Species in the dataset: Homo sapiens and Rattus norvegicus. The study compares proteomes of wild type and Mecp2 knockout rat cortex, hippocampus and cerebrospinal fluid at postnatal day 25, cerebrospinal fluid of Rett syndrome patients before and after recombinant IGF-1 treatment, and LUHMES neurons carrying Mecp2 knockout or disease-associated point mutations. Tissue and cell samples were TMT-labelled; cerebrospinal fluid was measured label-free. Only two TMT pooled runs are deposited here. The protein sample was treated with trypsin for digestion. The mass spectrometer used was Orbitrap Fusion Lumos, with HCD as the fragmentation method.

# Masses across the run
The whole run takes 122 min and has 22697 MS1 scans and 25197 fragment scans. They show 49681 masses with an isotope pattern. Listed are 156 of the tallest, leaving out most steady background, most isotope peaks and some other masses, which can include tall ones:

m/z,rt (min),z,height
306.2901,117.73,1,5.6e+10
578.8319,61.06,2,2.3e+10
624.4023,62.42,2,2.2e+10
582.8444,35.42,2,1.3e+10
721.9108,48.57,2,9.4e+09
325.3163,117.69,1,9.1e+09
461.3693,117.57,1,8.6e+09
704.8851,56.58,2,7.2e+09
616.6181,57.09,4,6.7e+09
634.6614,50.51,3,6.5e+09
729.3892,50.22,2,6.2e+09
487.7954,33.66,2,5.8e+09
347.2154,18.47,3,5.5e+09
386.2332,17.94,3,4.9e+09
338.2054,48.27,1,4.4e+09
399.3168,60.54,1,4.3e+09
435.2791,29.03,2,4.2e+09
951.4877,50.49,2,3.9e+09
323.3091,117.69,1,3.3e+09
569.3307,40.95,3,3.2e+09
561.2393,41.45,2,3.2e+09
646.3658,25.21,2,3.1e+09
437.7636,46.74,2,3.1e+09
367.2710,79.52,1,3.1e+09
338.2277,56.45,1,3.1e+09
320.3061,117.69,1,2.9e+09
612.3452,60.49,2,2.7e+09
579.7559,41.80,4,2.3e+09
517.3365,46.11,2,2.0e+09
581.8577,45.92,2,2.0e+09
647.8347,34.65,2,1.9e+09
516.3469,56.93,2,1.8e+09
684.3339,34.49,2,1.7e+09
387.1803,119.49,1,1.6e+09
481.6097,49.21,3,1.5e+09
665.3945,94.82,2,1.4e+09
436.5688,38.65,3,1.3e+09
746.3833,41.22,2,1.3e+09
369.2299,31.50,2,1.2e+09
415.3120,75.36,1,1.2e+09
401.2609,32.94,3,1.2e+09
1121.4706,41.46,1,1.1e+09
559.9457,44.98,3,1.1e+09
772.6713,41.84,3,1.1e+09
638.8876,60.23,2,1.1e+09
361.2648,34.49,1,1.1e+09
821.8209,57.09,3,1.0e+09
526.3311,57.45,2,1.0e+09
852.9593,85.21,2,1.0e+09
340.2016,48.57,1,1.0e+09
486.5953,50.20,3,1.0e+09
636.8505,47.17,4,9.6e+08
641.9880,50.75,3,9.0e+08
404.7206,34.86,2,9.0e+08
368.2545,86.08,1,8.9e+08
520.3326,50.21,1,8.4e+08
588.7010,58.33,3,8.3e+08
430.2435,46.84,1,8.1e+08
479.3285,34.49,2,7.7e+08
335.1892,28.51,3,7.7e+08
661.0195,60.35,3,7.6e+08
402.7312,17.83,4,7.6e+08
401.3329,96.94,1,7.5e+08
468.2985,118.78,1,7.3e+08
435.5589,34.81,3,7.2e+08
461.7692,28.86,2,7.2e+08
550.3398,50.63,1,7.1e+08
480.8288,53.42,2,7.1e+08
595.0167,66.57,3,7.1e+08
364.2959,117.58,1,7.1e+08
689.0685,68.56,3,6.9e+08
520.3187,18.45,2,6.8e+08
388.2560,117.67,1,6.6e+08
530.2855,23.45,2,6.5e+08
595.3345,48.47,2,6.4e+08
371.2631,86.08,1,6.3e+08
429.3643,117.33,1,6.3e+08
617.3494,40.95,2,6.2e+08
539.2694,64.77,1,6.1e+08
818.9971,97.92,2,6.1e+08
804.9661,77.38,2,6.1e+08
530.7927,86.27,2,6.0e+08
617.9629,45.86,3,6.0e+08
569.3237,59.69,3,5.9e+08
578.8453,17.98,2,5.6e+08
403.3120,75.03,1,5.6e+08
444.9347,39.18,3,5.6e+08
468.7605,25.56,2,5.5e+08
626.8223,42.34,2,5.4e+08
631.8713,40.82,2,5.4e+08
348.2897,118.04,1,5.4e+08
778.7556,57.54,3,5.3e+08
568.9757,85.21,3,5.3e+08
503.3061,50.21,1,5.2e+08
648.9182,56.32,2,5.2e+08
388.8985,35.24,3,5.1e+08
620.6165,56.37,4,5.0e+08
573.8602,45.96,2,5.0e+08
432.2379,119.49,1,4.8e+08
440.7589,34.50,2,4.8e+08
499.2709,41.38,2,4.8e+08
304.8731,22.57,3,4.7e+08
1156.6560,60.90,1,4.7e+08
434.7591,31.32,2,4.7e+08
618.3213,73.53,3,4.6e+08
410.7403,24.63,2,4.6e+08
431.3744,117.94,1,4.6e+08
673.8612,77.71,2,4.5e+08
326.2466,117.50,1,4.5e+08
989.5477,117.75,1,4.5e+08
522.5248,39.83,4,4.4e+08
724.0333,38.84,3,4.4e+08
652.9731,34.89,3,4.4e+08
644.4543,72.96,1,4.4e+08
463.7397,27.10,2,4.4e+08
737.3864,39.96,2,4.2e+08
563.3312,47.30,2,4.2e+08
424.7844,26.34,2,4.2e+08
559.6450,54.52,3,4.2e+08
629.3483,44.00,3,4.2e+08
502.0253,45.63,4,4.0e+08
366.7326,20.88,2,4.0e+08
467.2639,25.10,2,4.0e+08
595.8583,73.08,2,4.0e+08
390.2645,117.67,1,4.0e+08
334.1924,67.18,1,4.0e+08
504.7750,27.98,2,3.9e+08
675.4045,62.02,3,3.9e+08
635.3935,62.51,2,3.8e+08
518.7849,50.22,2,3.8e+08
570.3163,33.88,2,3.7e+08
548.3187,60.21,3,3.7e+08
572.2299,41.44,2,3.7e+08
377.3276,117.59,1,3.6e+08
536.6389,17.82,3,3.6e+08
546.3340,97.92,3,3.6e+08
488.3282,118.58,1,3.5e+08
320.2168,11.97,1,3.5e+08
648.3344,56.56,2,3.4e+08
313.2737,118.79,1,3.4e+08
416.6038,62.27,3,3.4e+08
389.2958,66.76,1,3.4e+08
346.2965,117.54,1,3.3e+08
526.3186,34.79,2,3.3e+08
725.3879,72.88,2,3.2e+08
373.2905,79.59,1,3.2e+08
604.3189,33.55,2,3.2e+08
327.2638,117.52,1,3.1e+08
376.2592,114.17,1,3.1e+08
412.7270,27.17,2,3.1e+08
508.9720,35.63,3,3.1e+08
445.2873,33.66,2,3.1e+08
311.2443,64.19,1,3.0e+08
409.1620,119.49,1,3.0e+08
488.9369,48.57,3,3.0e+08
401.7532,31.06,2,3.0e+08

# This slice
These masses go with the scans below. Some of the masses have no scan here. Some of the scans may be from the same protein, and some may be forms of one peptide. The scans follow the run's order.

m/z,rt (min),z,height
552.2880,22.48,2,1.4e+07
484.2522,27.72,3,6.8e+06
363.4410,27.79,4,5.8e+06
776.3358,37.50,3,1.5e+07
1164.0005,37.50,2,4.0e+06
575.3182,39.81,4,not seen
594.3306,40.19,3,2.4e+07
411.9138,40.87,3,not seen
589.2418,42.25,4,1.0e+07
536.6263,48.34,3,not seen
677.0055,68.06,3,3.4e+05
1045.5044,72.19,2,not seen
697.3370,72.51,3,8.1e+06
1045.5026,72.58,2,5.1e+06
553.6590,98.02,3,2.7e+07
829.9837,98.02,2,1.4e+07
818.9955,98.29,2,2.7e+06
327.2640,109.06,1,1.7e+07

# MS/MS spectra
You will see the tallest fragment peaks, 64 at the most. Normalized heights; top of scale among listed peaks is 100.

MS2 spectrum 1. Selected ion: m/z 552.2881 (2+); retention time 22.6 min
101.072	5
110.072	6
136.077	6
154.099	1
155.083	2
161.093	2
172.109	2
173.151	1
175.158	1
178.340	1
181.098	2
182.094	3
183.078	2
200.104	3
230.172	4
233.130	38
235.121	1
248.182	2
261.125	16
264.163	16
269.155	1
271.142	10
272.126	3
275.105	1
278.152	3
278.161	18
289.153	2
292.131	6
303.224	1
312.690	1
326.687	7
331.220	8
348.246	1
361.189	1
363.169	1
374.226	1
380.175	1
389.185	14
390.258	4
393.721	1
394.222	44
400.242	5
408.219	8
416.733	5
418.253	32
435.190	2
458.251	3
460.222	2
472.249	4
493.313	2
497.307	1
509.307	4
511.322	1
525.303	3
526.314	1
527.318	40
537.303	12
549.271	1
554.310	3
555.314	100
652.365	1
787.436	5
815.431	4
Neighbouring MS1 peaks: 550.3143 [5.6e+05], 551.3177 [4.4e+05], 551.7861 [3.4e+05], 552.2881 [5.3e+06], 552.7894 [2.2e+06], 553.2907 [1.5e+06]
Interpreted peaks: 161.093 [y2 +AA], 289.153 [y3 +Q], 549.271 [y5 +PY], 331.220 [b1 +[+229.1629]-T], 418.253 [b2 +S], 555.314 [b3 +H], 652.365 [b4 +P], 326.687 [b4 2+], 815.431 [b5 +Y], 408.219 [b5 2+], 472.249 [b6 2+ +Q], 271.142 [y3-H2O], 272.126 [y3-NH3], 435.190 [y4-NH3], 400.242 [b2-H2O], 537.303 [b3-H2O], 303.224 [a1], 390.258 [a2], 527.318 [a3], 787.436 [a5], 172.109 [internal QA-CO], 200.104 [internal QA], 233.130 [internal PY-CO], 235.121 [internal HP], 261.125 [internal PY], 292.131 [internal YQ], 363.169 [internal YQA], 389.185 [internal PYQ], 460.222 [internal PYQA], 101.072 [imm(Q)], 110.072 [imm(H)], 136.077 [imm(Y)], 230.172 [tag ion]
Putative IDs:
1) [+229.1629]-TSHPYQAA | 98%
From: Kallikrein-6 (KLK6, Q92876, Homo sapiens)

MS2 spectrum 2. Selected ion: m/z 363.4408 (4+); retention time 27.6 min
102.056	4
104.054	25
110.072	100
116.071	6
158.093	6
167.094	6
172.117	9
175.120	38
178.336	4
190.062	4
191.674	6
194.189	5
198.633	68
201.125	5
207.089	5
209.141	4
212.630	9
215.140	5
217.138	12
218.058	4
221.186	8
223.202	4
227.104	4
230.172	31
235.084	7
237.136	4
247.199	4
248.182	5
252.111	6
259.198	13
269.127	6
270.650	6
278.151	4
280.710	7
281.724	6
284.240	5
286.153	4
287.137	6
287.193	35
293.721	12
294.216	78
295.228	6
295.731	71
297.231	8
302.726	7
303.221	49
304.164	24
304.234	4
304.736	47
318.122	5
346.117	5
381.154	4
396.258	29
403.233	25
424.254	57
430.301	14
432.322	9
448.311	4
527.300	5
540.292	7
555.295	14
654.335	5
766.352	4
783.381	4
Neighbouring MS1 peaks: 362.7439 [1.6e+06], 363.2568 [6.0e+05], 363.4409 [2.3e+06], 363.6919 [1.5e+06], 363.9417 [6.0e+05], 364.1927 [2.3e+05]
Interpreted peaks: 175.120 [y1 +R], 304.164 [y2 +E], 403.233 [y3 +V], 540.292 [y4 +H], 270.650 [y4 2+], 654.335 [y5 +N], 783.381 [y6 +E], 287.193 [b1 +[+229.1629]-G], 424.254 [b2 +H], 212.630 [b2 2+], 555.295 [b3 +M], 278.151 [b3 2+], 158.093 [y1-NH3], 286.153 [y2-H2O], 287.137 [y2-NH3], 766.352 [y6-NH3], 259.198 [a1], 396.258 [a2], 527.300 [a3], 209.141 [internal HV-CO], 237.136 [internal HV], 252.111 [internal NH], 381.154 [internal ENH], 102.056 [imm(E)], 104.054 [imm(M)], 110.072 [imm(H)], 230.172 [tag ion]
Putative IDs:
1) [+229.1629]-GHMLENHVER | 99%
From: Inter-alpha-trypsin inhibitor heavy chain H1 (ITIH1, P19827, Homo sapiens)

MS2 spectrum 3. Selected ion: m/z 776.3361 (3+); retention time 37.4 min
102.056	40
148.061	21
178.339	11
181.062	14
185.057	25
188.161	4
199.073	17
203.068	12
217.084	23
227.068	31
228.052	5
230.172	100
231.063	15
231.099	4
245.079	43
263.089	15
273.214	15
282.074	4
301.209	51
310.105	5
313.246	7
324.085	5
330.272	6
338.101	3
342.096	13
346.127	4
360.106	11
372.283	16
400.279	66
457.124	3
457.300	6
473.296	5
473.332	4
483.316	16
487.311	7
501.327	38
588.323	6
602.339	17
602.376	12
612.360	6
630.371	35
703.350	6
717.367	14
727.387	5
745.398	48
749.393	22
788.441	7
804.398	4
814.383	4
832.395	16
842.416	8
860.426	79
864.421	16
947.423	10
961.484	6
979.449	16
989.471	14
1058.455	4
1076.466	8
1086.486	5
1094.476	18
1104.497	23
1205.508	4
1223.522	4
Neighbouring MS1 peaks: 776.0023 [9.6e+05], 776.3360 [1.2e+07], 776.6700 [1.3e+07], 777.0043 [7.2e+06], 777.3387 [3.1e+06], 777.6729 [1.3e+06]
Interpreted peaks: 148.061 [y1 +E], 263.089 [y2 +D], 749.393 [y4 +K[+229.1629]E], 864.421 [y5 +D], 979.449 [y6 +D], 1094.476 [y7 +D], 1223.522 [y8 +E], 301.209 [b1 +[+229.1629]-A], 400.279 [b2 +V], 501.327 [b3 +T], 630.371 [b4 +E], 745.398 [b5 +D], 860.426 [b6 +D], 989.471 [b7 +E], 1104.497 [b8 +D], 245.079 [y2-H2O], 1076.466 [y7-H2O], 1205.508 [y8-H2O], 483.316 [b3-H2O], 612.360 [b4-H2O], 727.387 [b5-H2O], 842.416 [b6-H2O], 1086.486 [b8-H2O], 273.214 [a1], 372.283 [a2], 473.332 [a3], 602.376 [a4], 203.068 [internal DD-CO], 231.063 [internal DD], 231.099 [internal TE], 342.096 [internal EDD-H2O], 346.127 [internal TED], 360.106 [internal EDD], 473.296 [internal DK[+229.1629]], 487.311 [internal K[+229.1629]E], 588.323 [internal DDK[+229.1629]], 602.339 [internal DK[+229.1629]E], 703.350 [internal DDDK[+229.1629]], 717.367 [internal DDK[+229.1629]E], 102.056 [imm(E)], 230.172 [tag ion]
Putative IDs:
1) [+229.1629]-AVTEDDEDEDDDK[+229.1629]EDE | 99%
From: Testican-1 (SPOCK1, Q08629, Homo sapiens)

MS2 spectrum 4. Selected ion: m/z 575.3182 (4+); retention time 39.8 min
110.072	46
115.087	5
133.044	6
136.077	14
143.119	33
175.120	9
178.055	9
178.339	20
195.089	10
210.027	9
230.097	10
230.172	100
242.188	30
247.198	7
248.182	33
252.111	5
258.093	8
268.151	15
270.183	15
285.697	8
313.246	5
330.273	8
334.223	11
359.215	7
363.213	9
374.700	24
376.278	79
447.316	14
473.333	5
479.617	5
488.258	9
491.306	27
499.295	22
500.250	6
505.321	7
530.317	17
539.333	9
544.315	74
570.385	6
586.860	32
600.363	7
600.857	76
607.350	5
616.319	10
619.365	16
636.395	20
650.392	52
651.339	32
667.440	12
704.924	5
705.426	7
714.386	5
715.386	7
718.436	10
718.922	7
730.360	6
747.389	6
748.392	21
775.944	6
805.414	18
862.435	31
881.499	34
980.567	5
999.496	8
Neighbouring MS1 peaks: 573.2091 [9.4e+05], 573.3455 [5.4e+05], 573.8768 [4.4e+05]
Interpreted peaks: 376.278 [y1 +K[+229.1629]], 491.306 [y2 +D], 651.339 [y3 +C[+57.0215]], 748.392 [y4 +P], 374.700 [y4 2+], 805.414 [y5 +G], 862.435 [y6 +G], 999.496 [y7 +H], 500.250 [y7 2+], 359.215 [b1 +[+229.1629]-E], 488.258 [b2 +E], 616.319 [b3 +Q], 730.360 [b4 +N], 544.315 [b5 2+ +K[+229.1629]], 600.857 [b6 2+ +L], 650.392 [b7 2+ +V], 718.922 [b8 2+ +H], 479.617 [b8 3+], 775.944 [b10 2+ +GG], 195.089 [internal HG], 230.097 [internal PC[+57.0215]-CO], 252.111 [internal HGG], 258.093 [internal PC[+57.0215]], 110.072 [imm(H)], 133.044 [imm(C(cam))], 230.172 [tag ion]
Putative IDs:
1) [+229.1629]-EEQNK[+229.1629]LVHGGPC[+57.0215]DK[+229.1629] | 99%
From: Kallikrein-6 (KLK6, Q92876, Homo sapiens)

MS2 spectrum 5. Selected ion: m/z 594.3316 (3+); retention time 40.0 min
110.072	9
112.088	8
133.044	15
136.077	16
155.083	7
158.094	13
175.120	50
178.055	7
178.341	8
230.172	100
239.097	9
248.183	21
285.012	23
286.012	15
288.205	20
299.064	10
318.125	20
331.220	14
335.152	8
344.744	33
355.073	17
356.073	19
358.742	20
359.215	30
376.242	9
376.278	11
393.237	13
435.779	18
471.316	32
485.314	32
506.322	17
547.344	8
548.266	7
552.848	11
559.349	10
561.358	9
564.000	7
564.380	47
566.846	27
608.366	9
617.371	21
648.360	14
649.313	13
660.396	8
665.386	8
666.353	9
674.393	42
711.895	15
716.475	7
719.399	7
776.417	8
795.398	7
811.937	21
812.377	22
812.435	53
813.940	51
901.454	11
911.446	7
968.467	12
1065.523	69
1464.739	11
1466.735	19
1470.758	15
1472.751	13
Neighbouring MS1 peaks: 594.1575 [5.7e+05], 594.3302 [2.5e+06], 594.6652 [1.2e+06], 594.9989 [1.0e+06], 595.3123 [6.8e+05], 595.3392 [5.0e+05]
Interpreted peaks: 175.120 [y1 +R], 335.152 [y2 +C[+57.0215]], 548.266 [y4 +NV], 649.313 [y5 +T], 812.377 [y6 +Y], 911.446 [y7 +V], 968.467 [y8 +G], 1065.523 [y9 +P], 711.895 [y10 2+ +K[+229.1629]], 359.215 [b1 +[+229.1629]-E], 716.475 [b2 +K[+229.1629]], 358.742 [b2 2+], 435.779 [b4 2+ +PG], 485.314 [b5 2+ +V], 566.846 [b6 2+ +Y], 617.371 [b7 2+ +T], 674.393 [b8 2+ +N], 158.094 [y1-NH3], 318.125 [y2-NH3], 608.366 [b7-H2O 2+], 665.386 [b8-H2O 2+], 331.220 [a1], 112.088 [imm(R-NH3)], 133.044 [imm(C(cam))], 136.077 [imm(Y)], 230.172 [tag ion]
Putative IDs:
1) [+229.1629]-EK[+229.1629]PGVYTNVC[+57.0215]R | 99%
From: Kallikrein-6 (KLK6, Q92876, Homo sapiens)

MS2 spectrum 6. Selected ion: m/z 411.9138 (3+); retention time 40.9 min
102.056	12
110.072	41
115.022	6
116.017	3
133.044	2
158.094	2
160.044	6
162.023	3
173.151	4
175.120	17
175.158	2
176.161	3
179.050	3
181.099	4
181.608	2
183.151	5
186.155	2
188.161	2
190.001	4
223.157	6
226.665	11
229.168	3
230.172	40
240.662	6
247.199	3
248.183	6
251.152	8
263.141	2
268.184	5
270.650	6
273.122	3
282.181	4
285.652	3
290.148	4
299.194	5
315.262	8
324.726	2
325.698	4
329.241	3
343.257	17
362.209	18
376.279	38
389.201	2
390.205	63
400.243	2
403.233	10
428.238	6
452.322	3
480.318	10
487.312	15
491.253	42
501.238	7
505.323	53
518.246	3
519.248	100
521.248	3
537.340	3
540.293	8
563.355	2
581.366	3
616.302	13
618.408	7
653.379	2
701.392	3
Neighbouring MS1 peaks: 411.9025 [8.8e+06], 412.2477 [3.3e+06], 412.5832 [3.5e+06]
Interpreted peaks: 175.120 [y1 +R], 290.148 [y2 +D], 403.233 [y3 +L], 540.293 [y4 +H], 270.650 [y4 2+], 653.379 [y5 +L], 343.257 [b1 +[+229.1629]-L], 480.318 [b2 +H], 240.662 [b2 2+], 581.366 [b3 +T], 158.094 [y1-NH3], 273.122 [y2-NH3], 563.355 [b3-H2O], 282.181 [b3-H2O 2+], 315.262 [a1], 452.322 [a2], 110.072 [imm(H)], 230.172 [tag ion]
Putative IDs:
1) [+229.1629]-LHTLHLDR | 99%
From: Reticulon-4 receptor (RTN4R, Q9BZR6, Homo sapiens)

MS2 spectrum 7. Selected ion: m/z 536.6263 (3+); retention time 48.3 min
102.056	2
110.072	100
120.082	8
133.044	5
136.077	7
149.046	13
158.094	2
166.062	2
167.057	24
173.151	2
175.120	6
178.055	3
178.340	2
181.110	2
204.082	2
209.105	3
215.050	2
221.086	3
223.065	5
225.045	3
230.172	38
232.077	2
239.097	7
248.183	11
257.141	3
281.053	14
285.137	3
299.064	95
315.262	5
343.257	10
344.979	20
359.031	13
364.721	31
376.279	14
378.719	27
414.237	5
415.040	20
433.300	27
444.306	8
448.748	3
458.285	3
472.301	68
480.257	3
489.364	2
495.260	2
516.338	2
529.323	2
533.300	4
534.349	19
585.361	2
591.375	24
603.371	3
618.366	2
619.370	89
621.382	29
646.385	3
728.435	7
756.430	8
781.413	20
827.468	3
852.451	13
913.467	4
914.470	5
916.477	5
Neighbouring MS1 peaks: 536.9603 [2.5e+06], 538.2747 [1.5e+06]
Interpreted peaks: 376.279 [y1 +K[+229.1629]], 433.300 [y2 +G], 534.349 [y3 +T], 621.382 [y4 +S], 781.413 [y5 +C[+57.0215]], 852.451 [y6 +A], 495.260 [y7 2+ +H], 343.257 [b1 +[+229.1629]-L], 472.301 [b2 +E], 619.370 [b3 +F], 756.430 [b4 +H], 378.719 [b4 2+], 827.468 [b5 +A], 414.237 [b5 2+], 516.338 [y3-H2O], 603.371 [y4-H2O], 315.262 [a1], 444.306 [a2], 591.375 [a3], 728.435 [a4], 181.110 [internal HA-CO], 204.082 [internal AC[+57.0215]-CO], 209.105 [internal HA], 232.077 [internal AC[+57.0215]], 257.141 [internal FH-CO], 285.137 [internal FH], 102.056 [imm(E)], 110.072 [imm(H)], 120.082 [imm(F)], 133.044 [imm(C(cam))], 230.172 [tag ion]
Putative IDs:
1) [+229.1629]-LEFHAC[+57.0215]STGK[+229.1629] | 99%
From: Testican-1 (SPOCK1, Q08629, Homo sapiens)

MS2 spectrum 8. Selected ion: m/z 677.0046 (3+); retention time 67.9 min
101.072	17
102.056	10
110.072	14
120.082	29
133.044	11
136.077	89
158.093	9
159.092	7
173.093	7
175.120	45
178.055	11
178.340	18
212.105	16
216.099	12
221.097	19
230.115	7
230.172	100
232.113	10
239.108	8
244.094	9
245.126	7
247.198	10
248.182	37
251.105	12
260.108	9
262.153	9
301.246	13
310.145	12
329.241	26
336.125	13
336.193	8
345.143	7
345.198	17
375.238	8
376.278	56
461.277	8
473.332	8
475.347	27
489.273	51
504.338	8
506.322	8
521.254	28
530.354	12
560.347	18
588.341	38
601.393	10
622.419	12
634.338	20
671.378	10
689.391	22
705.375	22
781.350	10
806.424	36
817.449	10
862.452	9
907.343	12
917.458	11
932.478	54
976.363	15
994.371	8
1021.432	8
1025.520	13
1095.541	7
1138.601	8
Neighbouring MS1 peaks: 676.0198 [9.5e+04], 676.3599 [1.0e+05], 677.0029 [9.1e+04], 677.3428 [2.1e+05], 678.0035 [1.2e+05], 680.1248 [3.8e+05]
Interpreted peaks: 175.120 [y1 +R], 262.153 [y2 +S], 521.254 [y4 +C[+57.0215]V], 634.338 [y5 +L], 705.375 [y6 +A], 806.424 [y7 +T], 329.241 [b1 +[+229.1629]-V], 489.273 [b2 +C[+57.0215]], 588.341 [b3 +V], 689.391 [b4 +T], 817.449 [b5 +Q], 932.478 [b6 +D], 1095.541 [b7 +Y], 158.093 [y1-NH3], 245.126 [y2-NH3], 917.458 [y8-NH3], 671.378 [b4-H2O], 301.246 [a1], 461.277 [a2], 560.347 [a3], 173.093 [internal TA], 212.105 [internal TQ-H2O], 216.099 [internal QD-CO], 230.115 [internal TQ], 232.113 [internal C[+57.0215]V-CO], 244.094 [internal QD], 260.108 [internal C[+57.0215]V], 345.143 [internal TQD], 101.072 [imm(Q)], 133.044 [imm(C(cam))], 136.077 [imm(Y)], 230.172 [tag ion]
Putative IDs:
1) [+229.1629]-VC[+57.0215]VTQDYQTALC[+57.0215]VSR | 99%
From: Testican-1 (SPOCK1, Q08629, Homo sapiens)

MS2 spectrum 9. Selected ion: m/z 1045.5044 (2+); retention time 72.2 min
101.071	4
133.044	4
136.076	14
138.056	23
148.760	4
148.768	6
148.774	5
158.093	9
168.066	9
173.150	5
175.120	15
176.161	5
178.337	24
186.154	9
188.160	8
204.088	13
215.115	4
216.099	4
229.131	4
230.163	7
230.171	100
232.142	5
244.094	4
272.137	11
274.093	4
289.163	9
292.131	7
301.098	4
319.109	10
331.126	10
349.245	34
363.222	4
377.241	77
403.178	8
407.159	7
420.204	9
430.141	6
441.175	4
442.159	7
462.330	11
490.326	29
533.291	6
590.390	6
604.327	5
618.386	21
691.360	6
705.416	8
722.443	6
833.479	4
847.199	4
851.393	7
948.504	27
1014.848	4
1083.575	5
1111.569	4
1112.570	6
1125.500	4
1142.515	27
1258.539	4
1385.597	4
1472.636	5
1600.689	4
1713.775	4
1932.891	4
Interpreted peaks: 175.120 [y1 +R], 232.142 [y2 +G], 289.163 [y3 +G], 420.204 [y4 +M], 533.291 [y5 +L], 604.327 [y6 +A], 691.360 [y7 +S], 851.393 [y8 +C[+57.0215]], 1142.515 [y10 +YQ], 1385.597 [y12 +QD], 1472.636 [y13 +S], 1600.689 [y14 +Q], 1713.775 [y15 +I], 377.241 [b1 +[+229.1629]-F], 490.326 [b2 +I], 618.386 [b3 +Q], 705.416 [b4 +S], 833.479 [b5 +Q], 948.504 [b6 +D], 1111.569 [b7 +Y], 158.093 [y1-NH3], 215.115 [y2-NH3], 272.137 [y3-NH3], 403.178 [y4-NH3], 349.245 [a1], 462.330 [a2], 590.390 [a3], 1083.575 [a7], 216.099 [internal QS], 244.094 [internal QD], 292.131 [internal YQ], 301.098 [internal C[+57.0215]SA-H2O], 319.109 [internal C[+57.0215]SA], 331.126 [internal SQD], 407.159 [internal QDY], 101.071 [imm(Q)], 133.044 [imm(C(cam))], 136.076 [imm(Y)], 230.171 [tag ion], 1112.570 [b7 13C]
Putative IDs:
1) [+229.1629]-FIQSQDYQC[+57.0215]SALMGGR | 99%
From: Macrophage colony-stimulating factor 1 receptor (CSF1R, P07333, Homo sapiens)

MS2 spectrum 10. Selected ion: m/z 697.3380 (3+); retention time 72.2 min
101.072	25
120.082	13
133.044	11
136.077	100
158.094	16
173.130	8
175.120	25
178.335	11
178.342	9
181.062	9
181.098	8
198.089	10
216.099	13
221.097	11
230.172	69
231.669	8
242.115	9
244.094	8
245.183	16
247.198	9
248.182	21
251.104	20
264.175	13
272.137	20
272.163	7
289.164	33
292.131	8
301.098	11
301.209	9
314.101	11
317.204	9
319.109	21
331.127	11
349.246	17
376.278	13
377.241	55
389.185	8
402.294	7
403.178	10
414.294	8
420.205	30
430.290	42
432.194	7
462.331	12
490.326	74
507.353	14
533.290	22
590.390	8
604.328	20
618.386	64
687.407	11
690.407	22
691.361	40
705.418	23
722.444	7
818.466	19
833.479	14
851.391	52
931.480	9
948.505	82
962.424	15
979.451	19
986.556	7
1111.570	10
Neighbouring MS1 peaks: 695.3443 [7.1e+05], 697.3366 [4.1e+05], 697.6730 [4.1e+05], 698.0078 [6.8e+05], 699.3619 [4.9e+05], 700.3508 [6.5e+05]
Same neutral mass as scan 9, at another charge and at about the same time. Recurring here: that scan's b7, y1, y3, y4, y5, y6, y7 and y8.
Interpreted peaks: 175.120 [y1 +R], 289.164 [y3 +GG], 420.205 [y4 +M], 533.290 [y5 +L], 604.328 [y6 +A], 691.361 [y7 +S], 851.391 [y8 +C[+57.0215]], 979.451 [y9 +Q], 377.241 [b1 +[+229.1629]-F], 490.326 [b2 +I], 618.386 [b3 +Q], 705.418 [b4 +S], 833.479 [b5 +Q], 948.505 [b6 +D], 1111.570 [b7 +Y], 158.094 [y1-NH3], 272.137 [y3-NH3], 403.178 [y4-NH3], 962.424 [y9-NH3], 687.407 [b4-H2O], 931.480 [b6-NH3], 349.246 [a1], 462.331 [a2], 590.390 [a3], 198.089 [internal QS-H2O], 216.099 [internal QS], 244.094 [internal QD], 272.163 [internal SAL], 292.131 [internal YQ], 301.098 [internal C[+57.0215]SA-H2O], 319.109 [internal C[+57.0215]SA], 331.127 [internal SQD], 432.194 [internal C[+57.0215]SAL], 101.072 [imm(Q)], 120.082 [imm(F)], 133.044 [imm(C(cam))], 136.077 [imm(Y)], 230.172 [tag ion]
Putative IDs:
1) [+229.1629]-FIQSQDYQC[+57.0215]SALMGGR | 99%
From: Macrophage colony-stimulating factor 1 receptor (CSF1R, P07333, Homo sapiens)

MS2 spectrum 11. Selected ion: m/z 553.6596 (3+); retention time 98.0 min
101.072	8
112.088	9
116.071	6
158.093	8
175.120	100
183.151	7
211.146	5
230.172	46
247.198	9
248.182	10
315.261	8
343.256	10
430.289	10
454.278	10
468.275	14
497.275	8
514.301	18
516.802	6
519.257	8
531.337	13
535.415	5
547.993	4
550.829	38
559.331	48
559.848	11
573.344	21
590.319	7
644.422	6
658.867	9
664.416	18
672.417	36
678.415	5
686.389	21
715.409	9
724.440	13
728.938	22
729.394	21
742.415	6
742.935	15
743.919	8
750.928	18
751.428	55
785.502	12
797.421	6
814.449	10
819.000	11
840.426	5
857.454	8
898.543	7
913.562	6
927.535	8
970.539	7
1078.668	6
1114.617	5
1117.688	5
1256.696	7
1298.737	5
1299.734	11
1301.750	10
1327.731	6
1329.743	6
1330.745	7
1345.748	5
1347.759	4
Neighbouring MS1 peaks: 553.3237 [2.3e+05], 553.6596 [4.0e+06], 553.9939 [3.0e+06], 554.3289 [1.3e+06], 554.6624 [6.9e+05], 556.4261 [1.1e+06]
Interpreted peaks: none
Putative IDs: none found

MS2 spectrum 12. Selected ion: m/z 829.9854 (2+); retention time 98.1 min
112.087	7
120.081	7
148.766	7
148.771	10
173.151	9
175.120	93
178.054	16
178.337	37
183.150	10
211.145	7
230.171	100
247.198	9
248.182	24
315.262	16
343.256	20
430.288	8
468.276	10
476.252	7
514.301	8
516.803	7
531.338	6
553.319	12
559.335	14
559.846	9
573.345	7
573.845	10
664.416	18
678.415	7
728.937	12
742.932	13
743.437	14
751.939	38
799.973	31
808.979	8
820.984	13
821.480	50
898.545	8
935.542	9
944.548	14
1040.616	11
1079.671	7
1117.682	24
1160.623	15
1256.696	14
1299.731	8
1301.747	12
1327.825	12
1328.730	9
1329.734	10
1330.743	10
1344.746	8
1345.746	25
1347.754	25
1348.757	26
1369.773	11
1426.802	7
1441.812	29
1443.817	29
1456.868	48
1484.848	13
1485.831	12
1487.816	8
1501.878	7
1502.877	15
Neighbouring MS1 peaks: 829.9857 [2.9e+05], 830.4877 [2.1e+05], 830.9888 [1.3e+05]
Interpreted peaks: 175.120 [y1 +R], 514.301 [y4 +PLE], 343.256 [b1 +[+229.1629]-L], 430.288 [b2 +S], 935.542 [b6], 1484.848 [b11], 315.262 [a1], 553.319 [a3], 1456.868 [a11], 820.984 [precursor-H2O 2+], 821.480 [precursor-NH3 2+], 112.087 [imm(R-NH3)], 230.171 [tag ion]
Putative IDs:
1) [+229.1629]-LSELIQPLPLER, carrying a sodium ion in place of a proton (+21.982 Da) at an undetermined site | 40%
2) anything else | 60%
From: Kallikrein-6 (KLK6, Q92876, Homo sapiens), if the peptide is right

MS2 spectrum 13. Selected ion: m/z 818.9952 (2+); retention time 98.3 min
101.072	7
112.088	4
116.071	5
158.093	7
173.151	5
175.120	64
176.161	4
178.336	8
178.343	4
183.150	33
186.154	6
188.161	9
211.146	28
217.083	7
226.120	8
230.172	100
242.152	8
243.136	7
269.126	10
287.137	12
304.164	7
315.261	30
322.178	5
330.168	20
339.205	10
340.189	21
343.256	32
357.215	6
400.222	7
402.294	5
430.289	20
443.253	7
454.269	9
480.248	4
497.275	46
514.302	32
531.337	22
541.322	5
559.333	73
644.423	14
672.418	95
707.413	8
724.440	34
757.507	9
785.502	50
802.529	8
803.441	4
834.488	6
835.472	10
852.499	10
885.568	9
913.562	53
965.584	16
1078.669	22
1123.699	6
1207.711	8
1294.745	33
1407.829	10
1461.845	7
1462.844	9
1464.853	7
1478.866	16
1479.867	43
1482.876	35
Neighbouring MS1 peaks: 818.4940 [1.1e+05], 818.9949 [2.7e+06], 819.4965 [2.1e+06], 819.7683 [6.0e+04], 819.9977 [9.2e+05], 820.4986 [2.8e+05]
Interpreted peaks: 175.120 [y1 +R], 304.164 [y2 +E], 514.302 [y4 +PL], 724.440 [y6 +PL], 852.499 [y7 +Q], 965.584 [y8 +I], 1078.669 [y9 +L], 1207.711 [y10 +E], 1294.745 [y11 +S], 343.256 [b1 +[+229.1629]-L], 430.289 [b2 +S], 559.333 [b3 +E], 672.418 [b4 +L], 785.502 [b5 +I], 913.562 [b6 +Q], 1123.699 [b8 +PL], 158.093 [y1-NH3], 287.137 [y2-NH3], 400.222 [y3-NH3], 497.275 [y4-NH3], 707.413 [y6-NH3], 834.488 [y7-H2O], 835.472 [y7-NH3], 541.322 [b3-H2O], 315.261 [a1], 402.294 [a2], 531.337 [a3], 644.423 [a4], 757.507 [a5], 885.568 [a6], 183.150 [internal PL-CO], 211.146 [internal PL], 217.083 [internal SE], 226.120 [internal QP], 242.152 [internal IQ], 243.136 [internal EL], 322.178 [internal PLE-H2O], 330.168 [internal SEL], 339.205 [internal IQP], 340.189 [internal PLE], 443.253 [internal SELI], 101.072 [imm(Q)], 112.088 [imm(R-NH3)], 230.172 [tag ion]
Putative IDs:
1) [+229.1629]-LSELIQPLPLER | 99%
From: Kallikrein-6 (KLK6, Q92876, Homo sapiens)

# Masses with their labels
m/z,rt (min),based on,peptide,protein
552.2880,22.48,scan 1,[+229.1629]-TSHPYQAA,KLK6
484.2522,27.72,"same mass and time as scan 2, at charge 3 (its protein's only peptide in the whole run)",[+229.1629]-GHMLENHVER,ITIH1 (rests on one peptide)
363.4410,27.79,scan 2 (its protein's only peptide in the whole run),[+229.1629]-GHMLENHVER,ITIH1 (rests on one peptide)
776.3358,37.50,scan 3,[+229.1629]-AVTEDDEDEDDDK[+229.1629]EDE,SPOCK1
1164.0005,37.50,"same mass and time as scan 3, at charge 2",[+229.1629]-AVTEDDEDEDDDK[+229.1629]EDE,SPOCK1
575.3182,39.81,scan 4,[+229.1629]-EEQNK[+229.1629]LVHGGPC[+57.0215]DK[+229.1629],KLK6
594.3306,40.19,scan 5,[+229.1629]-EK[+229.1629]PGVYTNVC[+57.0215]R,KLK6
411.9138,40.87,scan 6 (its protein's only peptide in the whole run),[+229.1629]-LHTLHLDR,RTN4R (rests on one peptide)
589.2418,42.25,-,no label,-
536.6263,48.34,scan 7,[+229.1629]-LEFHAC[+57.0215]STGK[+229.1629],SPOCK1
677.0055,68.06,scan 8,[+229.1629]-VC[+57.0215]VTQDYQTALC[+57.0215]VSR,SPOCK1
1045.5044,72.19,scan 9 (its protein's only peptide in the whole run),[+229.1629]-FIQSQDYQC[+57.0215]SALMGGR,CSF1R (rests on one peptide)
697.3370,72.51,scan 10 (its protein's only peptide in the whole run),[+229.1629]-FIQSQDYQC[+57.0215]SALMGGR,CSF1R (rests on one peptide)
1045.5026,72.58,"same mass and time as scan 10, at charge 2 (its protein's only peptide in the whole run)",[+229.1629]-FIQSQDYQC[+57.0215]SALMGGR,CSF1R (rests on one peptide)
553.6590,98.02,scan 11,no label,-
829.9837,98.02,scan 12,"[+229.1629]-LSELIQPLPLER, carrying a sodium ion in place of a proton (+21.982 Da) at an undetermined site (only a guess)","KLK6, if the peptide is right"
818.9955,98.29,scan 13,[+229.1629]-LSELIQPLPLER,KLK6
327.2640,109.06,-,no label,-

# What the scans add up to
- Scans 1, 4, 5 and 13: 4 peptides of Kallikrein-6 (KLK6, Q92876, Homo sapiens). These scans cover residues 17-38, 118-129 and 222-232 of its 244 residues. Scan 12 may belong here too.
- Scans 3, 7 and 8: 3 peptides of Testican-1 (SPOCK1, Q08629, Homo sapiens). These scans cover residues 96-110, 161-170 and 419-434 of its 439 residues.